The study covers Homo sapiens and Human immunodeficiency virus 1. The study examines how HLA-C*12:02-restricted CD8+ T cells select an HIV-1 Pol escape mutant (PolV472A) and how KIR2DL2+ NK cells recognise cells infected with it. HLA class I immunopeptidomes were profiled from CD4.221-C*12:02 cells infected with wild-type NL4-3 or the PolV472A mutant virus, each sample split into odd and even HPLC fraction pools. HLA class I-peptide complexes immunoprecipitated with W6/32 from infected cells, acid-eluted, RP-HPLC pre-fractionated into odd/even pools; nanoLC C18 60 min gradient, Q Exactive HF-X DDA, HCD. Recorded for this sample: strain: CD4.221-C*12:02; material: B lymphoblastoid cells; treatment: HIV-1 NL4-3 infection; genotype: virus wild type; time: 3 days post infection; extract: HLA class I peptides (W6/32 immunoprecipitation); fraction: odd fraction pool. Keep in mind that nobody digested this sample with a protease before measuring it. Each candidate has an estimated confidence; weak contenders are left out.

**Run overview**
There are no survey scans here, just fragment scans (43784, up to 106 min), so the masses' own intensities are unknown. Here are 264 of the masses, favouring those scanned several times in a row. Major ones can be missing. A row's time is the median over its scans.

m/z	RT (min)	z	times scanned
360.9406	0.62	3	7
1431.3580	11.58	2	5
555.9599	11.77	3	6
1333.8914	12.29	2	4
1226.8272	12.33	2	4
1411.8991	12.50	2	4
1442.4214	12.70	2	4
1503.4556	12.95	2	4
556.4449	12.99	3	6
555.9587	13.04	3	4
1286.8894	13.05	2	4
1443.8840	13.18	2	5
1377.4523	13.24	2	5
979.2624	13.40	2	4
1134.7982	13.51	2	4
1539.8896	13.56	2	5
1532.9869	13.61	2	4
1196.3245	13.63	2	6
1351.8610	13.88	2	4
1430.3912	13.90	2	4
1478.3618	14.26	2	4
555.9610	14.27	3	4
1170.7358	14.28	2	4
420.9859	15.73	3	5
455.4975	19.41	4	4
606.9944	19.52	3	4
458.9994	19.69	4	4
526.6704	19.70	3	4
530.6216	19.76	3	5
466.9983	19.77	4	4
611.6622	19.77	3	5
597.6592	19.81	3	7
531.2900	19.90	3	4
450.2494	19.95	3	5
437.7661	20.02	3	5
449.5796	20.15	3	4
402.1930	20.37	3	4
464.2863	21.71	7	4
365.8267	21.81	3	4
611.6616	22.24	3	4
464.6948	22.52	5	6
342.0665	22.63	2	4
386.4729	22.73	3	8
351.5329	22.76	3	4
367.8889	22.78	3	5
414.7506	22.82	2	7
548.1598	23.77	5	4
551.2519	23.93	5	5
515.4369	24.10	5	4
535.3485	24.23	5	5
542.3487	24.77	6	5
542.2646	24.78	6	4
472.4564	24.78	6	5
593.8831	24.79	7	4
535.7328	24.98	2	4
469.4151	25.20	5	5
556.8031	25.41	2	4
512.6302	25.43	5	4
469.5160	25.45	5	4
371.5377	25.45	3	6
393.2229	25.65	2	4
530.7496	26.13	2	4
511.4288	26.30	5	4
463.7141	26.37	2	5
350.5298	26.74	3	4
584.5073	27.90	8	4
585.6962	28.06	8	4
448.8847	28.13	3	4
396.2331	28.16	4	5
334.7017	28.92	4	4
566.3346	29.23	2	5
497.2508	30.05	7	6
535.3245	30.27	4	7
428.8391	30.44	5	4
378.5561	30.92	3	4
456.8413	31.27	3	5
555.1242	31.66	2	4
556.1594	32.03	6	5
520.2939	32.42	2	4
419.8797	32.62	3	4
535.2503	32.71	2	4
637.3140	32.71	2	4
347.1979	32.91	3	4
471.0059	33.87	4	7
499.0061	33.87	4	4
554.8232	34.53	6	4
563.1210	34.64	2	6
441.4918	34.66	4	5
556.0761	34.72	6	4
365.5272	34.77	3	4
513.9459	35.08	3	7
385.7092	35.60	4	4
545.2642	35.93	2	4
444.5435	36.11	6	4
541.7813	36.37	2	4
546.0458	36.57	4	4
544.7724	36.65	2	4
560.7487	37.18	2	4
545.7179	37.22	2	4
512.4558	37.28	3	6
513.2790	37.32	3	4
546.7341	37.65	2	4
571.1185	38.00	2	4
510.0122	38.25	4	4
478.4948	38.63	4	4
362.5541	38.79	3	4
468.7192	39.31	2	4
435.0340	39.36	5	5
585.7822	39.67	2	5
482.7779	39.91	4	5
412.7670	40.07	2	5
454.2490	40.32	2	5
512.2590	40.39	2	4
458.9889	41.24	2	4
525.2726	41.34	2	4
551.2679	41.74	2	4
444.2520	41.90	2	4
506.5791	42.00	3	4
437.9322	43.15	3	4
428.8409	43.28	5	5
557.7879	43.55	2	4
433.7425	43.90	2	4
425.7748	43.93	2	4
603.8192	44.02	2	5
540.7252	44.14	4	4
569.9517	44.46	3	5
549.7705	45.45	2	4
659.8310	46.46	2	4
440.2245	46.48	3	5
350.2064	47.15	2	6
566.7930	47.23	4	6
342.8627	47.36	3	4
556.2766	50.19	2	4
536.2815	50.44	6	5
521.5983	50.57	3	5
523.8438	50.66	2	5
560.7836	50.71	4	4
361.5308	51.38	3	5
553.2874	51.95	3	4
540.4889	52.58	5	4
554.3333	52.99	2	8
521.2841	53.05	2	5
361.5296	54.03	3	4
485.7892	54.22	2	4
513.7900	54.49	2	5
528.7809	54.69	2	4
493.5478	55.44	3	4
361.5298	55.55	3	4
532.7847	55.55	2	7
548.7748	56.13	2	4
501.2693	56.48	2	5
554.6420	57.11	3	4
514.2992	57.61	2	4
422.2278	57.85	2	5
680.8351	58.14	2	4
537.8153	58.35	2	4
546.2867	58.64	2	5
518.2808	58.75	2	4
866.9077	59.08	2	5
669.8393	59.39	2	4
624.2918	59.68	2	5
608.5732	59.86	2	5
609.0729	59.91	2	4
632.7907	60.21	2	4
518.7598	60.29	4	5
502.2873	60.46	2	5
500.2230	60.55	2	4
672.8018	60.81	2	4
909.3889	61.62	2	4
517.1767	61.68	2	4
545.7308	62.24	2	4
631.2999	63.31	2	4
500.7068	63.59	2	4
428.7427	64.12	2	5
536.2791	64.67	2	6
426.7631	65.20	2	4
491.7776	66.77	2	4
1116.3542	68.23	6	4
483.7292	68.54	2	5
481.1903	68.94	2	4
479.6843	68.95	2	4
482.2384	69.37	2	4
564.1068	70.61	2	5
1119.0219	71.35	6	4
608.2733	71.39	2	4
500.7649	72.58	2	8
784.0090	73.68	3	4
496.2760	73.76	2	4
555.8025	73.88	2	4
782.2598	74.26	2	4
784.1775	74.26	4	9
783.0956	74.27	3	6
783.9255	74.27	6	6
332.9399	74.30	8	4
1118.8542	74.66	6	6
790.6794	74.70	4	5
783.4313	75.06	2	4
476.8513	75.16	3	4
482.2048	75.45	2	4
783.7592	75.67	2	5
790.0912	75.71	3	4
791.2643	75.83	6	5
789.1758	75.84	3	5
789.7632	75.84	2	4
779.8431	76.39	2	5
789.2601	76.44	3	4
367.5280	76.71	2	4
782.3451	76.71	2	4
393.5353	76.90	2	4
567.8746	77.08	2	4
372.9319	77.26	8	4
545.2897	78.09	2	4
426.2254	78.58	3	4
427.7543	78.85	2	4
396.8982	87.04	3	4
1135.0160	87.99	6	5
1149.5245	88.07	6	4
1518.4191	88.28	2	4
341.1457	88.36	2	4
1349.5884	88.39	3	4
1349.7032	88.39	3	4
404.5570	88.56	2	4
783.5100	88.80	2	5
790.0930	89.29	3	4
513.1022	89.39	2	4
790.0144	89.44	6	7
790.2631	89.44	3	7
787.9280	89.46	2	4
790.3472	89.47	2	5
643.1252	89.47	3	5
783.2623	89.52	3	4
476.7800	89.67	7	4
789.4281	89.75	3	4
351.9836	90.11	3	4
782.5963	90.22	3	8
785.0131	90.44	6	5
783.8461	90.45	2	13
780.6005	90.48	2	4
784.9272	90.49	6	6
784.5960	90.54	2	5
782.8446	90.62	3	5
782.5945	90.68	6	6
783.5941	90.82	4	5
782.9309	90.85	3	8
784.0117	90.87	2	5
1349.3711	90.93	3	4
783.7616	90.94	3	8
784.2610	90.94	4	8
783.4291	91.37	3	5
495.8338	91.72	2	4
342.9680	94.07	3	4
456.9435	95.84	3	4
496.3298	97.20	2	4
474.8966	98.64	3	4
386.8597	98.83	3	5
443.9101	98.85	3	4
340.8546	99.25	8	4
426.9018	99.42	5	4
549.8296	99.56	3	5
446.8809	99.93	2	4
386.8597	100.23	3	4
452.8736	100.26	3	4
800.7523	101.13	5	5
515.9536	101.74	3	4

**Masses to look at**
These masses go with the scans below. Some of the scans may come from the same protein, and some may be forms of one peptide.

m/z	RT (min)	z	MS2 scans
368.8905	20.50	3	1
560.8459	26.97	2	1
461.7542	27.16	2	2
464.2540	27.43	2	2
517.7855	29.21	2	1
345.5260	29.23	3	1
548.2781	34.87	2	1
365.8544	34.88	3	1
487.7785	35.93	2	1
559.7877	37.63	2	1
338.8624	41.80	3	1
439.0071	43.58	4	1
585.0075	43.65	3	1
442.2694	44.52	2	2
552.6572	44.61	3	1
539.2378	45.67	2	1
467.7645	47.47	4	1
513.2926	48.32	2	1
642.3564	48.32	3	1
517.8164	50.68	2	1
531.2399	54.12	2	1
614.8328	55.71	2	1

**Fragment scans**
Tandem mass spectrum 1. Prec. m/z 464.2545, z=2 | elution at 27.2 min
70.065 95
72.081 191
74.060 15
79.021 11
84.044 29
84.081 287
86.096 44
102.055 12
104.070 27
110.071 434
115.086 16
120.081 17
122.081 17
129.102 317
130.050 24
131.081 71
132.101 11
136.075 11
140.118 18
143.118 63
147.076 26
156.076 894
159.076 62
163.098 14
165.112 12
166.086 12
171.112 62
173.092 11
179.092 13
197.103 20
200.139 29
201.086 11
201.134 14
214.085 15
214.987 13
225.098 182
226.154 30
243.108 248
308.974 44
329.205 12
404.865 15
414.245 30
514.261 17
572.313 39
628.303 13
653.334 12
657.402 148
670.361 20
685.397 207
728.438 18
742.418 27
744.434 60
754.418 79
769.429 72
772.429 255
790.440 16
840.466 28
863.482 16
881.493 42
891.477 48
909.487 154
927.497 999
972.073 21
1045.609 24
Leading candidate: SAVRTGISH
Estimated probability: 0.99
Protein: ATP-dependent 6-phosphofructokinase, liver type (PFKL, P17858)
Assignments:
parent: 927.497
y1: 156.076
imm(H): 110.071
b8: 772.429
y2: 243.108
b7: 685.397
imm(V): 72.081
y2-H2O: 225.098
a7: 657.402
b8-H2O: 754.418
y7: 769.429
a2: 131.081
internal-AV-CO: 143.118
internal-AV: 171.112
b2: 159.076
a8: 744.434
imm(L/I): 86.096
b6: 572.313
b4: 414.245
y8: 840.466
y6: 670.361
y5: 514.261
imm(T): 74.060
y6-NH3: 653.334

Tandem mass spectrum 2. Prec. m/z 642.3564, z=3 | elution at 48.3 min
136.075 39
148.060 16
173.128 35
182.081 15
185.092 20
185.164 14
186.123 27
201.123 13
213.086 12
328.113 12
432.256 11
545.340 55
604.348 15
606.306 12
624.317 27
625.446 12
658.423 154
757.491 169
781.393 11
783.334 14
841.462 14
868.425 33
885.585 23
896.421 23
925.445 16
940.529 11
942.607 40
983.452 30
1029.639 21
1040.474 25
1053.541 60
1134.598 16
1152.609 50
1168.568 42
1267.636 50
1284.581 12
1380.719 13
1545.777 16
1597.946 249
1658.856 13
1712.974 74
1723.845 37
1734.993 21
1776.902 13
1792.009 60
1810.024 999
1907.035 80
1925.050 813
Leading candidate: DPDGQRNLSGKVILRVTG
Estimated probability: 0.99
Protein: CD83 antigen (CD83, Q01151)
Assignments:
y17: 1810.024
parent: 1925.050
y15: 1597.946
y7: 757.491
y6: 658.423
y16: 1712.974
y17-H2O: 1792.009
y5: 545.340
b12: 1267.636
b11: 1168.568
y9: 942.607
internal-LS-CO: 173.128
a8: 868.425
b9: 983.452
internal-GK: 186.123
b10: 1040.474
y8: 885.585
b8: 896.421
y10: 1029.639
a2: 185.092
b7: 783.334
b13: 1380.719
internal-LS: 201.123
b3: 328.113
b2: 213.086
y4: 432.256

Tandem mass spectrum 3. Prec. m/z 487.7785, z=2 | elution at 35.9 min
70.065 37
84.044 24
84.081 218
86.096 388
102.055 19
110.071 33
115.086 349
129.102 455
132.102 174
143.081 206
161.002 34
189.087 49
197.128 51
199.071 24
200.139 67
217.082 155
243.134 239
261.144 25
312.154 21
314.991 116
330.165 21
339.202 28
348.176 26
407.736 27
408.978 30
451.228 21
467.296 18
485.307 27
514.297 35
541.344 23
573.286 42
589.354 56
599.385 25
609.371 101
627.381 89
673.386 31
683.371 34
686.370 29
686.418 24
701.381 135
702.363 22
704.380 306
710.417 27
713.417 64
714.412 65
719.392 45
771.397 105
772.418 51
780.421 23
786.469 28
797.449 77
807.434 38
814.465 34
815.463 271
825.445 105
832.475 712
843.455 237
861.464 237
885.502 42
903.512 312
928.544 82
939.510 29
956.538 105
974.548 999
Leading candidate: AAKDKLSEL
Estimated probability: 0.99
Protein: Transmembrane emp24 domain-containing protein 9 (TMED9, Q9BVK6)
Assignments:
parent: 974.548
y7: 832.475
imm(L/I): 86.096
a2: 115.086
y8: 903.512
y6: 704.380
a8: 815.463
y2-H2O: 243.134
b8: 843.455
imm(K-NH3): 84.081
b2: 143.081
y1: 132.102
internal-SE: 217.082
b8-H2O: 825.445
b6-H2O: 609.371
b6: 627.381
internal-AK: 200.139
b7: 714.412
y5: 589.354
internal-SE-CO: 189.087
y8-H2O: 885.502
b5: 514.297
y7-H2O: 814.465
y6-H2O: 686.370
y7-H2O++: 407.736
internal-KDKL: 485.307
y3: 348.176
a6: 599.385
y2: 261.144
a7: 686.418
imm(E-H2O): 84.044
internal-SE-H2O: 199.071
y3-H2O: 330.165
imm(E): 102.055

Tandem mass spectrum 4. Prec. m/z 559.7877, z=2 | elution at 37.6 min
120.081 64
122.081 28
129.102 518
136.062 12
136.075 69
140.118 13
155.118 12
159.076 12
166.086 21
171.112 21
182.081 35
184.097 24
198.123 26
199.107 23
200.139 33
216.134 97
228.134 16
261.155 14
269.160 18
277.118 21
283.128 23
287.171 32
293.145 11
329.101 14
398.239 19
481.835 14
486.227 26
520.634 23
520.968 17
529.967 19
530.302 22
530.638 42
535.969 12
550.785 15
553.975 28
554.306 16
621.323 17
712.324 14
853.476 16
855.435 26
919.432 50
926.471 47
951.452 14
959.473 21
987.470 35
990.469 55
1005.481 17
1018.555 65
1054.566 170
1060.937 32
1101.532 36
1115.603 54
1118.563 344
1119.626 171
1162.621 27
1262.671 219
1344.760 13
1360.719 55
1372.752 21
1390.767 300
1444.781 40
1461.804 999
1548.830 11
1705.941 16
Leading candidate: KAFSRM(ox)SYL
Estimated probability: 0.90
Protein: Zinc finger protein 12 (ZNF12, P17014)
Assignments:
parent: 1118.563
imm(Y): 136.075
imm(F): 120.081
y8: 990.469
y7: 919.432
y8-CH4SO: 926.471
b8: 987.470
b2: 200.139
y7-CH4SO: 855.435
a8: 959.473
parent-H2O++: 550.785

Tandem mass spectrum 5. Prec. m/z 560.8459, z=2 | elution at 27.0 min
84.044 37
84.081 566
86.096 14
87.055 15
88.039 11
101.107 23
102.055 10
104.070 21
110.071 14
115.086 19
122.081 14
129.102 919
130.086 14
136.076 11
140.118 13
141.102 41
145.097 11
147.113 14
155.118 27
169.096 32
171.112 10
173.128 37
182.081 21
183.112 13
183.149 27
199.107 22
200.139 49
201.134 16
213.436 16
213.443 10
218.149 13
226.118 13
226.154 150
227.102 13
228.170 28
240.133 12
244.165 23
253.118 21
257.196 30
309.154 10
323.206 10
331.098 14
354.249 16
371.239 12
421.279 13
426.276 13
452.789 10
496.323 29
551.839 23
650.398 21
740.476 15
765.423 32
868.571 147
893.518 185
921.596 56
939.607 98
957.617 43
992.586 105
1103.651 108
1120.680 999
Leading candidate: KVKDRLKAY
Estimated probability: 0.99
Protein: Cyclin-dependent kinase 9 (CDK9, P50750)
Assignments:
parent: 1120.680
imm(K-NH3): 84.081
y7: 893.518
b7: 868.571
y8: 992.586
b8: 939.607
b8-H2O: 921.596
y6: 765.423
b2: 228.170
parent-H2O++: 551.839
a1: 101.107
y5: 650.398
y1: 182.081
y2: 253.118
b6: 740.476
imm(L/I): 86.096
b7-NH3++: 426.276
imm(D): 88.039
imm(Y): 136.076

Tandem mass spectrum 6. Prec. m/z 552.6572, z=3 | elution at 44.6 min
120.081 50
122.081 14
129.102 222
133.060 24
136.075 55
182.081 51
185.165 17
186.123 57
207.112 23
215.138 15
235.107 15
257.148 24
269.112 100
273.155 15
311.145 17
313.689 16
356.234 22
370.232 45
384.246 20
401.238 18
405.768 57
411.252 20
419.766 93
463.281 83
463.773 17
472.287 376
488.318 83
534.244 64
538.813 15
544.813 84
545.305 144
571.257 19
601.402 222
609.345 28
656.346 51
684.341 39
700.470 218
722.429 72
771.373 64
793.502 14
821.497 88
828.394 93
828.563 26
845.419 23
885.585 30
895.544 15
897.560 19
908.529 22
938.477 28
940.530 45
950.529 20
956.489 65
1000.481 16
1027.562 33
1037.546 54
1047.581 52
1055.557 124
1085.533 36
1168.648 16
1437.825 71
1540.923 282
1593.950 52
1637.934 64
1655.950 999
Leading candidate: DGQRNLSGKVILRVT
Estimated probability: 0.99
Protein: CD83 antigen (CD83, Q01151)
Assignments:
parent: 1655.950
y14: 1540.923
y5: 601.402
y6: 700.470
b10: 1055.557
b8: 828.394
y4: 488.318
b13: 1437.825
b9: 956.489
b7: 771.373
b10-H2O: 1037.546
a6: 656.346
b6: 684.341
a10: 1027.562
y8: 885.585
b9-H2O: 938.477
y7: 828.563
b5: 571.257
b11: 1168.648
internal-SGK: 273.155

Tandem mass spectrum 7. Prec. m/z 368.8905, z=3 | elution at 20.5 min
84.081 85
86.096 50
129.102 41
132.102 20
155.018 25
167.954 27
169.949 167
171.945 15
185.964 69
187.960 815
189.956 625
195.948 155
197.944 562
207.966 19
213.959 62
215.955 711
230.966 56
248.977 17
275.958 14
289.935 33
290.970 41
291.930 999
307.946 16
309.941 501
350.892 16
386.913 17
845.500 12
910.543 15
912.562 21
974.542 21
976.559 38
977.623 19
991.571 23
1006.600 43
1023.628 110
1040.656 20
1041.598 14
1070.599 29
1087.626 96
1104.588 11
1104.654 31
Leading candidate: KAKM(ox)KNKQL
Estimated probability: 0.90
Protein: Alpha-endosulfine (ENSA, O43768) (or a close relative)
Assignments:
imm(K-NH3): 84.081
imm(L/I): 86.096
y8: 976.559
parent: 1104.654
y8-CH4SO: 912.562
y1: 132.102
b7: 845.500

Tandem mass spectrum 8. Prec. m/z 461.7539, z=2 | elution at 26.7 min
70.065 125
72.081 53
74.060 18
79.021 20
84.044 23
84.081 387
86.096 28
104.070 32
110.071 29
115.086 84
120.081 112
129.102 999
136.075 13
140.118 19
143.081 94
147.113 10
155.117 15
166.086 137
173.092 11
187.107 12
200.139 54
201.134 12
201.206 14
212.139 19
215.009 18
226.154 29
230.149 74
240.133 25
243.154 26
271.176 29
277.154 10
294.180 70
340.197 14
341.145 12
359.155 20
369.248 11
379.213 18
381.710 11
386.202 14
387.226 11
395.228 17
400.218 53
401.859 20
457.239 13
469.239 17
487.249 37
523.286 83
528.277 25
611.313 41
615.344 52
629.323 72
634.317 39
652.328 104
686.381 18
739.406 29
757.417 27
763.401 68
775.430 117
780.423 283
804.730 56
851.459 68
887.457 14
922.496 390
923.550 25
Leading candidate: AAKEGATKF
Estimated probability: 0.99
Protein: ADP-ribosylation factor GTPase-activating protein 1 (ARFGAP1, Q8N6T3)
Assignments:
parent: 922.496
imm(K-NH3): 84.081
y7: 780.423
y1: 166.086
imm(F): 120.081
y6: 652.328
b2: 143.081
a2: 115.086
y5: 523.286
b7: 629.323
y2: 294.180
y7-NH3: 763.401
y8: 851.459
b4: 400.218
b7-H2O: 611.313
y6-H2O: 634.317
b8-H2O: 739.406
b3: 271.176
b8: 757.417
b6: 528.277
imm(E-H2O): 84.044
internal-EGAT: 359.155
b8++: 379.213
imm(T): 74.060
y3: 395.228
internal-AKEG: 386.202
b5: 457.239
y7-H2O++: 381.710
y2-NH3: 277.154

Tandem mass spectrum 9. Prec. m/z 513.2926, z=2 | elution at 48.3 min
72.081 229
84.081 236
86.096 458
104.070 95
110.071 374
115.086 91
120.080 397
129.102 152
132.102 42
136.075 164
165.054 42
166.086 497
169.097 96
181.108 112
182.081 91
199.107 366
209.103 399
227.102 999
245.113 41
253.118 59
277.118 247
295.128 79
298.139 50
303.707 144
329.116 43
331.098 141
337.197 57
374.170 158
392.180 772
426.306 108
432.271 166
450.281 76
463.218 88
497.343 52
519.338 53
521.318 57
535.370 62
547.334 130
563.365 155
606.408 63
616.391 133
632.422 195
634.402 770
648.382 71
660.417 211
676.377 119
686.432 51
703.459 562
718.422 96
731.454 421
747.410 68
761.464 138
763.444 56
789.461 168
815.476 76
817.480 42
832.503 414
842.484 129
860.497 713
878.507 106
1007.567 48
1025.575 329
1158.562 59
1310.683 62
Leading candidate: HAKLLAPEF
Estimated probability: 0.99
Protein: tRNA-uridine aminocarboxypropyltransferase 1 (DTWD1, Q8N5C7)
Assignments:
internal-PE: 227.102
y3: 392.180
b6: 634.402
b8: 860.497
a7: 703.459
y1: 166.086
imm(L/I): 86.096
b7: 731.454
a8: 832.503
b2: 209.103
imm(F): 120.080
imm(H): 110.071
internal-PE-CO: 199.107
parent: 1025.575
y2-H2O: 277.118
imm(K-NH3): 84.081
b4-H2O: 432.271
y3-H2O: 374.170
b5: 563.365
b6-H2O: 616.391
b8-H2O: 842.484
a2: 181.108
internal-AKLL: 426.306
internal-AP: 169.097
y4: 463.218
y2: 295.128
b4: 450.281
a6: 606.408
a5: 535.370
b3: 337.197
internal-APE: 298.139
y7: 817.480

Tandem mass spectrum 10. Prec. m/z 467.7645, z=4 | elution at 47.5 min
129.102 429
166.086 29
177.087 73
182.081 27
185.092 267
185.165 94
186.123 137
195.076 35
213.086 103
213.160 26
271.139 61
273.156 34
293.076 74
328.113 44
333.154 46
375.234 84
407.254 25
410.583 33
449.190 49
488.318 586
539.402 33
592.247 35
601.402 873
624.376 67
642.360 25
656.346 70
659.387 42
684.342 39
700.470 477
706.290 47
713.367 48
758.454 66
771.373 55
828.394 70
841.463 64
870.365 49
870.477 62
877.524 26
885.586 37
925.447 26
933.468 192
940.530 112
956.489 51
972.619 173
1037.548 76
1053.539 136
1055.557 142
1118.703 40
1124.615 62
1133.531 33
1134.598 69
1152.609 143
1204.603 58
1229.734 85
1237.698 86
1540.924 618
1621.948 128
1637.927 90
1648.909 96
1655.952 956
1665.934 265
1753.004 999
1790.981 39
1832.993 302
Against scan 2, this peptide measures about 57.02 Da lighter. The peaks in common include scan 2's b2 and b3. Moved by the same mass: scan 2's y4 to 375.234 (y3 here), y5 to 488.318 (y4 here), y6 to 601.402 (y5 here), y7 to 700.470 (y6 here), y9 to 885.586 (y8 here).
Leading candidate: DPDGQRNLSGKVILRVT
Estimated probability: 0.99
Protein: CD83 antigen (CD83, Q01151)
Assignments:
y16: 1753.004
y15: 1655.952
y5: 601.402
y14: 1540.924
y4: 488.318
y6: 700.470
a2: 185.092
y9: 972.619
internal-GK: 186.123
b2: 213.086
internal-VI-CO: 185.165
y15-H2O: 1637.927
y3: 375.234
b3: 328.113
y8: 885.586
b2-H2O: 195.076
internal-SGK: 273.156
internal-VI: 213.160

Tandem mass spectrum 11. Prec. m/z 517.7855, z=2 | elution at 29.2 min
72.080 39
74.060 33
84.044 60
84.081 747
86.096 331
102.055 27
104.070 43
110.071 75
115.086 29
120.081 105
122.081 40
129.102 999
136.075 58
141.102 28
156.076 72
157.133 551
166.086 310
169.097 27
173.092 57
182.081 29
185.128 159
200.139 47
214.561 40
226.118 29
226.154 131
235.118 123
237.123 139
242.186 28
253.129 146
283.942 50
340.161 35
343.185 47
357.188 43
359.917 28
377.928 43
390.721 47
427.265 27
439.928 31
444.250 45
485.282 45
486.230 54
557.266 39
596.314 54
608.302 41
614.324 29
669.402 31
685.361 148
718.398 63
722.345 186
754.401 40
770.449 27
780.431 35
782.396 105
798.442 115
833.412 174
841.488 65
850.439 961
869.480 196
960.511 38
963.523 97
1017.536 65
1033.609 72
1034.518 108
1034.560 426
Leading candidate: AIKNNKEAF
Estimated probability: 0.99
Protein: Zinc finger CCHC domain-containing protein 8 (ZCCHC8, Q6NZY4)
Assignments:
y7: 850.439
imm(K-NH3): 84.081
a2: 157.133
parent: 1034.560
imm(L/I): 86.096
y1: 166.086
b8: 869.480
y6: 722.345
y7-NH3: 833.412
b2: 185.128
y2: 237.123
b7: 798.442
imm(F): 120.081
y8: 963.523
a8: 841.488
imm(E-H2O): 84.044
internal-NNKE: 486.230
b7-H2O++: 390.721
internal-KNNK: 485.282
internal-KNN: 357.188
y5: 608.302
b7-H2O: 780.431
b6: 669.402
internal-IK: 242.186
imm(E): 102.055
a7: 770.449
b4: 427.265

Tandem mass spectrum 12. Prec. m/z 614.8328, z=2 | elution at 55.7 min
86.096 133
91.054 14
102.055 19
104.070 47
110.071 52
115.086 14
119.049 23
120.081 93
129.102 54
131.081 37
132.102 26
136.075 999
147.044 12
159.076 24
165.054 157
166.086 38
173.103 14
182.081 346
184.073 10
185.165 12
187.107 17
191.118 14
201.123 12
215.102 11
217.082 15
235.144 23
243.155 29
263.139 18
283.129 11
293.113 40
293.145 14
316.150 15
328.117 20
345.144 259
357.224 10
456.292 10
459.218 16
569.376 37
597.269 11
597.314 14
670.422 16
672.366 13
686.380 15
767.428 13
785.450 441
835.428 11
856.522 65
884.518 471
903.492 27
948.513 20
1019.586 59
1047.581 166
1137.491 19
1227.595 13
Leading candidate: VTRVITDVYY
Estimated probability: 0.99
Protein: TP53-binding protein 1 (TP53BP1, Q12888)
Assignments:
imm(Y): 136.075
b8: 884.518
b7: 785.450
y1: 182.081
y2: 345.144
b9: 1047.581
imm(L/I): 86.096
a8: 856.522
a9: 1019.586
b5: 569.376
internal-VY-CO: 235.144
internal-VY: 263.139
internal-DV-CO: 187.107
b6: 670.422
internal-TDV: 316.150
internal-TD: 217.082
b2: 201.123
internal-DV: 215.102
b3: 357.224
b4: 456.292

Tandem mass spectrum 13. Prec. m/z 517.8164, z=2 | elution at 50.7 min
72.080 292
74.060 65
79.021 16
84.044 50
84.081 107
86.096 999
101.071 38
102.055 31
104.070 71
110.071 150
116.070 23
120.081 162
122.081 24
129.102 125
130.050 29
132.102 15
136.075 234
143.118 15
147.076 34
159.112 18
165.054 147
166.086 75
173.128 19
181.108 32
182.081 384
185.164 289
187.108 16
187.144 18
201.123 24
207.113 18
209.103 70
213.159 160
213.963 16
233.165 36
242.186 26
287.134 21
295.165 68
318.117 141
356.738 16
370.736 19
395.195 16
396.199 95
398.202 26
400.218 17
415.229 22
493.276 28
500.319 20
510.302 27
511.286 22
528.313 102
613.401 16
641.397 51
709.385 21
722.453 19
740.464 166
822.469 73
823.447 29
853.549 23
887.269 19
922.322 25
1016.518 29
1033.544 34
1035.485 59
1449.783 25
Leading candidate: VIIKGTQIY
Estimated probability: 0.98
Protein: Activating signal cointegrator 1 complex subunit 3 (ASCC3, Q8N3C0)
Assignments:
imm(L/I): 86.096
y1: 182.081
imm(V): 72.080
a2: 185.164
imm(Y): 136.075
b7: 740.464
b2: 213.159
imm(K-NH3): 84.081
y7: 822.469
y2: 295.165
imm(T): 74.060
imm(Q-NH3): 84.044
imm(Q): 101.071
internal-IK: 242.186
b8: 853.549
internal-KGTQ: 415.229
y6: 709.385
internal-GTQ: 287.134
b7-H2O: 722.453
b7++: 370.736
internal-GTQI: 400.218

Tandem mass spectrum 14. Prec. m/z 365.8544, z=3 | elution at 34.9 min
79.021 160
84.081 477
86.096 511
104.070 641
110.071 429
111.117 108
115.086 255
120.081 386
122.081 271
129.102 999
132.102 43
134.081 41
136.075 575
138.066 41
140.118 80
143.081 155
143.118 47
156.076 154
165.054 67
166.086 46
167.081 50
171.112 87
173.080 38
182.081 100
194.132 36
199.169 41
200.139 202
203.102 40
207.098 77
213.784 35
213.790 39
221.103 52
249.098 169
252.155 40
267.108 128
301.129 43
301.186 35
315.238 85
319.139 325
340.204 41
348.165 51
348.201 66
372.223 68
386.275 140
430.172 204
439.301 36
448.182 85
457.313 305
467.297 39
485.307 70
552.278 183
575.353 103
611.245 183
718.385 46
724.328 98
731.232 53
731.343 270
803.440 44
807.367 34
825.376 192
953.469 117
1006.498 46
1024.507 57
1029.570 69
Leading candidate: AAKTLYEHY
Estimated probability: 0.99
Protein: Dual specificity protein kinase TTK (TTK, P33981)
Assignments:
imm(Y): 136.075
imm(L/I): 86.096
imm(K-NH3): 84.081
imm(H): 110.071
y2: 319.139
a5: 457.313
a2: 115.086
y3-H2O: 430.172
y6: 825.376
y4: 611.245
b2: 143.081
y7: 953.469
y1: 182.081
y5: 724.328
y3: 448.182
b5: 485.307
b4: 372.223
y8: 1024.507
y8-H2O: 1006.498
y2-H2O: 301.129
b5-H2O: 467.297
internal-AKT: 301.186
y6-H2O: 807.367

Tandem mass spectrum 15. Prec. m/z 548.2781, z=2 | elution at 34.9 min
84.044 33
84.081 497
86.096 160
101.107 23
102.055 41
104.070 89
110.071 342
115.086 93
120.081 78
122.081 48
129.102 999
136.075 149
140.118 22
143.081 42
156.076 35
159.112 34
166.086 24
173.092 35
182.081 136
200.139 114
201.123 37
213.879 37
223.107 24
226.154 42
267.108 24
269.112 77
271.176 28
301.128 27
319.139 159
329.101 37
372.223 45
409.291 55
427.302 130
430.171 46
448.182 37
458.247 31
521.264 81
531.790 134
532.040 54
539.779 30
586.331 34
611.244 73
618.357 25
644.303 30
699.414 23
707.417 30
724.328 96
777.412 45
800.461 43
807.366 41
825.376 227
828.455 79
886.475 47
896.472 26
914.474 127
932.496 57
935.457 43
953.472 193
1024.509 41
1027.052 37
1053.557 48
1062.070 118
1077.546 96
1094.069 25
Same neutral mass as scan 14, in a different charge state and at about the same time. Recurring here: that scan's y1, y2, y3, y4, y5, y6, y7 and y8.
Leading candidate: AAKTLYEHY
Estimated probability: 0.99
Protein: Dual specificity protein kinase TTK (TTK, P33981)
Assignments:
imm(K-NH3): 84.081
imm(H): 110.071
y6: 825.376
y7: 953.472
imm(L/I): 86.096
y2: 319.139
imm(Y): 136.075
y1: 182.081
b8: 914.474
y5: 724.328
a2: 115.086
y4: 611.244
a8: 886.475
y3-H2O: 430.171
b4: 372.223
b7: 777.412
y7-H2O: 935.457
b2: 143.081
imm(E): 102.055
y6-H2O: 807.366
y8: 1024.509
y3: 448.182
imm(E-H2O): 84.044
b3: 271.176
y2-H2O: 301.128
imm(K): 101.107

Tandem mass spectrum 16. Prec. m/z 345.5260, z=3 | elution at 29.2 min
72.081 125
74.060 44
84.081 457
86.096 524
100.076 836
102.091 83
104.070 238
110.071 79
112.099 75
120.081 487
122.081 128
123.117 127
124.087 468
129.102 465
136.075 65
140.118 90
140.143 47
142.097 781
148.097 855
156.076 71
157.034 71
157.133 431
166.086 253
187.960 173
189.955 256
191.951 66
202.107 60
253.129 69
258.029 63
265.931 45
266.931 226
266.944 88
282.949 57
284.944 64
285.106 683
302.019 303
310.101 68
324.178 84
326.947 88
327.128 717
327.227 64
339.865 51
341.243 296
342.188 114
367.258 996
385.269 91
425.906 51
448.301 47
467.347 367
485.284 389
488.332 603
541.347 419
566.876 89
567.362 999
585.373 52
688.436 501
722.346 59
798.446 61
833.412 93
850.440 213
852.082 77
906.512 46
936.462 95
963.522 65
The same neutral mass as scan 11, in a different charge state and at about the same time. Recurring here: that scan's b7, y1, y6, y7 and y8.
Leading candidate: AIKNNKEAF
Estimated probability: 0.90
Protein: Zinc finger CCHC domain-containing protein 8 (ZCCHC8, Q6NZY4)
Assignments:
imm(L/I): 86.096
imm(F): 120.081
imm(K-NH3): 84.081
a2: 157.133
y1: 166.086
y7: 850.440
y7-NH3: 833.412
y8: 963.522
b7: 798.446
y6: 722.346

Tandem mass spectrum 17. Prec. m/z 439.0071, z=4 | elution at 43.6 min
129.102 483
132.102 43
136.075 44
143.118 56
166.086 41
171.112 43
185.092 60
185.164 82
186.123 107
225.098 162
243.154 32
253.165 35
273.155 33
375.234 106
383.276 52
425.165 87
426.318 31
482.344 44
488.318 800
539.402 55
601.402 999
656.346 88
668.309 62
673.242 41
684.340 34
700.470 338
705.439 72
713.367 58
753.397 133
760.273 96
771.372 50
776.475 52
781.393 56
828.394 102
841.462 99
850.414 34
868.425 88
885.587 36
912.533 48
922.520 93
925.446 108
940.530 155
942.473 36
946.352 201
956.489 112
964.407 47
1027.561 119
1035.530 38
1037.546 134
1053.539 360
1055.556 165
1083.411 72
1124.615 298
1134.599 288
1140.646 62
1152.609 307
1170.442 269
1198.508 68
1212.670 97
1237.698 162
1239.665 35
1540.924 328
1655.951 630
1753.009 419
Compared with scan 6, this peptide measures about 97.05 Da heavier. Shared peaks include that scan's y4, y5, y6, y8 and y14. Moved by the same mass: that scan's b5 to 668.309 (b6 here), b6 to 781.393 (b7 here), b7 to 868.425 (b8 here), b8 to 925.446 (b9 here), b9 to 1053.539 (b10 here).
Leading candidate: PDGQRNLSGKVILRVT
Estimated probability: 0.99
Protein: CD83 antigen (CD83, Q01151)
Assignments:
y5: 601.402
y4: 488.318
y15: 1655.951
parent: 1753.009
b10: 1053.539
y6: 700.470
y14: 1540.924
b11: 1152.609
a11: 1124.615
b11-H2O: 1134.599
a7: 753.397
b9: 925.446
internal-GK: 186.123
y3: 375.234
b8: 868.425
b6: 668.309
a2: 185.092
b7: 781.393
internal-ILR: 383.276
internal-VILR: 482.344
b10-H2O: 1035.530
y8: 885.587
b8-H2O: 850.414
internal-SGK: 273.155

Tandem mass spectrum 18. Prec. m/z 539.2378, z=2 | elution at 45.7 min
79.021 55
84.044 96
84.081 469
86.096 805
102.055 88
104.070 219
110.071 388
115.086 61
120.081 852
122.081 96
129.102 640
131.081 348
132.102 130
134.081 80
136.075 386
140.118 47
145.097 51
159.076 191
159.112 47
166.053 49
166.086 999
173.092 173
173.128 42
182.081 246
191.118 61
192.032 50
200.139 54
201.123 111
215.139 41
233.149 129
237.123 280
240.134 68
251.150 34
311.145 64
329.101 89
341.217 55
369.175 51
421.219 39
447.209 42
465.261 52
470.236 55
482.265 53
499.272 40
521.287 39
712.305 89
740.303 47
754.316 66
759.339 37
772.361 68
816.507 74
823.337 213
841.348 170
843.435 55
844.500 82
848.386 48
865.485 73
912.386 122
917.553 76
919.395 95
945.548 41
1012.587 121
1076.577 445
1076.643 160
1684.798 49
Leading candidate: SAM(ox)DRYTAF
Estimated probability: 0.99
Protein: E3 ubiquitin-protein ligase UBR3 (UBR3, Q6ZT12)
Assignments:
y1: 166.086
imm(F): 120.081
imm(Y): 136.075
a2: 131.081
y2: 237.123
b7-H2O: 823.337
b2: 159.076
b7: 841.348
b8: 912.386
y7: 919.395
a6: 712.305
y6: 772.361
b8-CH4SO: 848.386
b6: 740.303
internal-RYT: 421.219

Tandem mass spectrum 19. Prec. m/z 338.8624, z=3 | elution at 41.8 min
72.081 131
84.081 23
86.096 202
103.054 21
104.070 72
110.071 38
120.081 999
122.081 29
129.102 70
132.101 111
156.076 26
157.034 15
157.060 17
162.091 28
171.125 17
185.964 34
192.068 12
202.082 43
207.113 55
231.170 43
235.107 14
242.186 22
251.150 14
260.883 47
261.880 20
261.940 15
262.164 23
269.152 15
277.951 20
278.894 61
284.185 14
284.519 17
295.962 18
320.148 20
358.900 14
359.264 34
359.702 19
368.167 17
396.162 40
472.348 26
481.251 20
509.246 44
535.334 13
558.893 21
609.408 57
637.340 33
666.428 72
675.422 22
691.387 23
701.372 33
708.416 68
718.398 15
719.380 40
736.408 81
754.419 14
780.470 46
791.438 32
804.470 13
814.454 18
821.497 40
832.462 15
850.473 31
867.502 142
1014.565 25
Leading candidate: FSNGHIKVL
Estimated probability: 0.99
Protein: Activating signal cointegrator 1 complex subunit 3 (ASCC3, Q8N3C0)
Assignments:
imm(F): 120.081
imm(L/I): 86.096
y8: 867.502
imm(V): 72.081
y1: 132.101
y6: 666.428
y5: 609.408
a2: 207.113
y7: 780.470
y2: 231.170
internal-SN: 202.082
internal-SNGH: 396.162
imm(H): 110.071
y3: 359.264
y8-NH3: 850.473
y4: 472.348
parent: 1014.565
imm(K-NH3): 84.081
internal-IK: 242.186
b6-NH3++: 320.148
b2: 235.107
internal-HI: 251.150

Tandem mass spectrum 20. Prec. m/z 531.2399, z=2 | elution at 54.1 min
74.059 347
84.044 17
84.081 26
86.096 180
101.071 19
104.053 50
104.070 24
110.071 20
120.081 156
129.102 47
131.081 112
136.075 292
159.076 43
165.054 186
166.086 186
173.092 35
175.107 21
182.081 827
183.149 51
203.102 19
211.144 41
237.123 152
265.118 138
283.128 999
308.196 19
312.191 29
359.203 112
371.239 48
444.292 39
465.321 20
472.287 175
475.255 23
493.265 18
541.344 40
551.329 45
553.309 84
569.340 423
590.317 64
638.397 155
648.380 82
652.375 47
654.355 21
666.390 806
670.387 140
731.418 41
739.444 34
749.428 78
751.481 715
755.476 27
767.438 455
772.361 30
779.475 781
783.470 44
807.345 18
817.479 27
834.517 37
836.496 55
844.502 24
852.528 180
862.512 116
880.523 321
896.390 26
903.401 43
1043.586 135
Compared with scan 18, this peptide measures about 16.00 Da lighter. Recurring here: that scan's b2, y1, y2 and y6. Moved by the same mass: scan 18's b8 to 896.390, y7 to 903.401.
Leading candidate: SAMDRYTAF
Estimated probability: 0.90
Protein: E3 ubiquitin-protein ligase UBR3 (UBR3, Q6ZT12)
Assignments:
imm(T): 74.059
imm(Y): 136.075
y1: 166.086
imm(F): 120.081
y2: 237.123
a2: 131.081
imm(M): 104.053
b2: 159.076
y7: 903.401
y6: 772.361
b8: 896.390
b7-H2O: 807.345
Looks chimeric with: TTRLPPITY, charge 2, m/z 531.30; its peaks: y1 182.081, b2 203.102, y2 283.128, b3 359.203, b4 472.287, y4 493.265, b5 569.340, y5 590.317, b6 666.390, b7 779.475, b8 880.523

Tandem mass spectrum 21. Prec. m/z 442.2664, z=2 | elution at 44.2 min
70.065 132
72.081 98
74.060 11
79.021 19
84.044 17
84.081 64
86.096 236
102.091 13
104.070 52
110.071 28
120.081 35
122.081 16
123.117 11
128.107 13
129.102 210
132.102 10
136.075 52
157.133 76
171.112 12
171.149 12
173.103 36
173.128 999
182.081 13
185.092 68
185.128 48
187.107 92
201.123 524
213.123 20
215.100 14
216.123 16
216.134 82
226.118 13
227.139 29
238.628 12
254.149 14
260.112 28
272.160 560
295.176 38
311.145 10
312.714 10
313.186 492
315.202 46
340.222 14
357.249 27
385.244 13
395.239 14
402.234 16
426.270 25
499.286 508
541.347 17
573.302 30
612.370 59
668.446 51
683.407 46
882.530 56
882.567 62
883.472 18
Leading candidate: SIALPSKPA
Estimated probability: 0.95
Protein: Charged multivesicular body protein 4b (CHMP4B, Q9H444) (or a close relative)
Assignments:
a2: 173.128
b3: 272.160
b2: 201.123
y5: 499.286
internal-PSK: 313.186
imm(L/I): 86.096
imm(P): 70.065
y2: 187.107
internal-SK: 216.134
internal-IA-CO: 157.133
internal-PS: 185.092
imm(K-NH3): 84.081
y6: 612.370
internal-IA: 185.128
y7: 683.407
y3: 315.202
internal-PSK-H2O: 295.176
a4: 357.249
internal-LPSK: 426.270
y4: 402.234
b3-H2O: 254.149
b4: 385.244

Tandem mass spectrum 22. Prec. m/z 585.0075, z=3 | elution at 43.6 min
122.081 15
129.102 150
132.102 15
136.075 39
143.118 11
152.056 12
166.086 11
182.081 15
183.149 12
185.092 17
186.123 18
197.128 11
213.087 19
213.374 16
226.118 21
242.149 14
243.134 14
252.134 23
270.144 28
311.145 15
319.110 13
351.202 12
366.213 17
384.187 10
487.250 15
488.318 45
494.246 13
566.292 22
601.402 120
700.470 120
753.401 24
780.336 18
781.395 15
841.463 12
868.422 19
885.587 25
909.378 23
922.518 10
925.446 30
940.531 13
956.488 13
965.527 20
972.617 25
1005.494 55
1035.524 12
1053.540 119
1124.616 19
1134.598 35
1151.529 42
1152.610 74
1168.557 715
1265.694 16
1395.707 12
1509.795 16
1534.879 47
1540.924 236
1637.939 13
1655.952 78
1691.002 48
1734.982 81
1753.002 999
The same neutral mass as scan 17, in a different charge state and at about the same time. The peaks in common include scan 17's b10, b11, y4, y5, y6, y8, y14 and y15.
Leading candidate: PDGQRNLSGKVILRVT
Estimated probability: 0.99
Protein: CD83 antigen (CD83, Q01151)
Assignments:
parent: 1753.002
y14: 1540.924
y5: 601.402
y6: 700.470
b10: 1053.540
y15: 1655.952
b11: 1152.610
b14: 1534.879
y4: 488.318
b11-H2O: 1134.598
b9: 925.446
y8: 885.587
y9: 972.617
a7: 753.401
b2: 213.087
a11: 1124.616
b8: 868.422
a2: 185.092
b12: 1265.694
b7: 781.395
y15-H2O: 1637.939
b10-H2O: 1035.524

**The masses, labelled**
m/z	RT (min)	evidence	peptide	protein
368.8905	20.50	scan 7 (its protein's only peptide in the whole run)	KAKM(ox)KNKQL	ENSA (or a close relative) (rests on one peptide)
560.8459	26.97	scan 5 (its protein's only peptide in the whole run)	KVKDRLKAY	CDK9 (rests on one peptide)
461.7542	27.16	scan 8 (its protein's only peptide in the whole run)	AAKEGATKF	ARFGAP1 (rests on one peptide)
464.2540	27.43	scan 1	SAVRTGISH	PFKL
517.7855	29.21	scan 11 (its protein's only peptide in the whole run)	AIKNNKEAF	ZCCHC8 (rests on one peptide)
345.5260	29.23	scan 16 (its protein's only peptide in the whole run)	AIKNNKEAF	ZCCHC8 (rests on one peptide)
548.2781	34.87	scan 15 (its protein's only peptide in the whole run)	AAKTLYEHY	TTK (rests on one peptide)
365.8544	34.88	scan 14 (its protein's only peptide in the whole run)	AAKTLYEHY	TTK (rests on one peptide)
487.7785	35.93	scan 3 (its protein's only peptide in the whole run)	AAKDKLSEL	TMED9 (rests on one peptide)
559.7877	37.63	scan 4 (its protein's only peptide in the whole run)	KAFSRM(ox)SYL	ZNF12 (rests on one peptide)
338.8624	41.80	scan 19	FSNGHIKVL	ASCC3
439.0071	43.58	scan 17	PDGQRNLSGKVILRVT	CD83
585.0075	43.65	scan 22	PDGQRNLSGKVILRVT	CD83
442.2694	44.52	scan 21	SIALPSKPA	CHMP4B (or a close relative)
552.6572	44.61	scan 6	DGQRNLSGKVILRVT	CD83
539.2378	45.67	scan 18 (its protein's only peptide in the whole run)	SAM(ox)DRYTAF	UBR3 (rests on one peptide)
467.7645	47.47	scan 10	DPDGQRNLSGKVILRVT	CD83
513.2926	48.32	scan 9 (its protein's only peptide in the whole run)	HAKLLAPEF	DTWD1 (rests on one peptide)
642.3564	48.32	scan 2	DPDGQRNLSGKVILRVTG	CD83
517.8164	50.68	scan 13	VIIKGTQIY	ASCC3
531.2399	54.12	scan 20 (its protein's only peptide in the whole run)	SAMDRYTAF	UBR3 (rests on one peptide)
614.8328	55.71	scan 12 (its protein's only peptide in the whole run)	VTRVITDVYY	TP53BP1 (rests on one peptide)

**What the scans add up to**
- Scans 2, 6, 10, 17 and 22: 4 peptides of CD83 antigen (CD83, Q01151). These scans cover residues 111-128 of its 205 residues.
- Scans 13 and 19: 2 peptides of Activating signal cointegrator 1 complex subunit 3 (ASCC3, Q8N3C0). These scans cover residues 798-806 and 823-831 of its 2202 residues.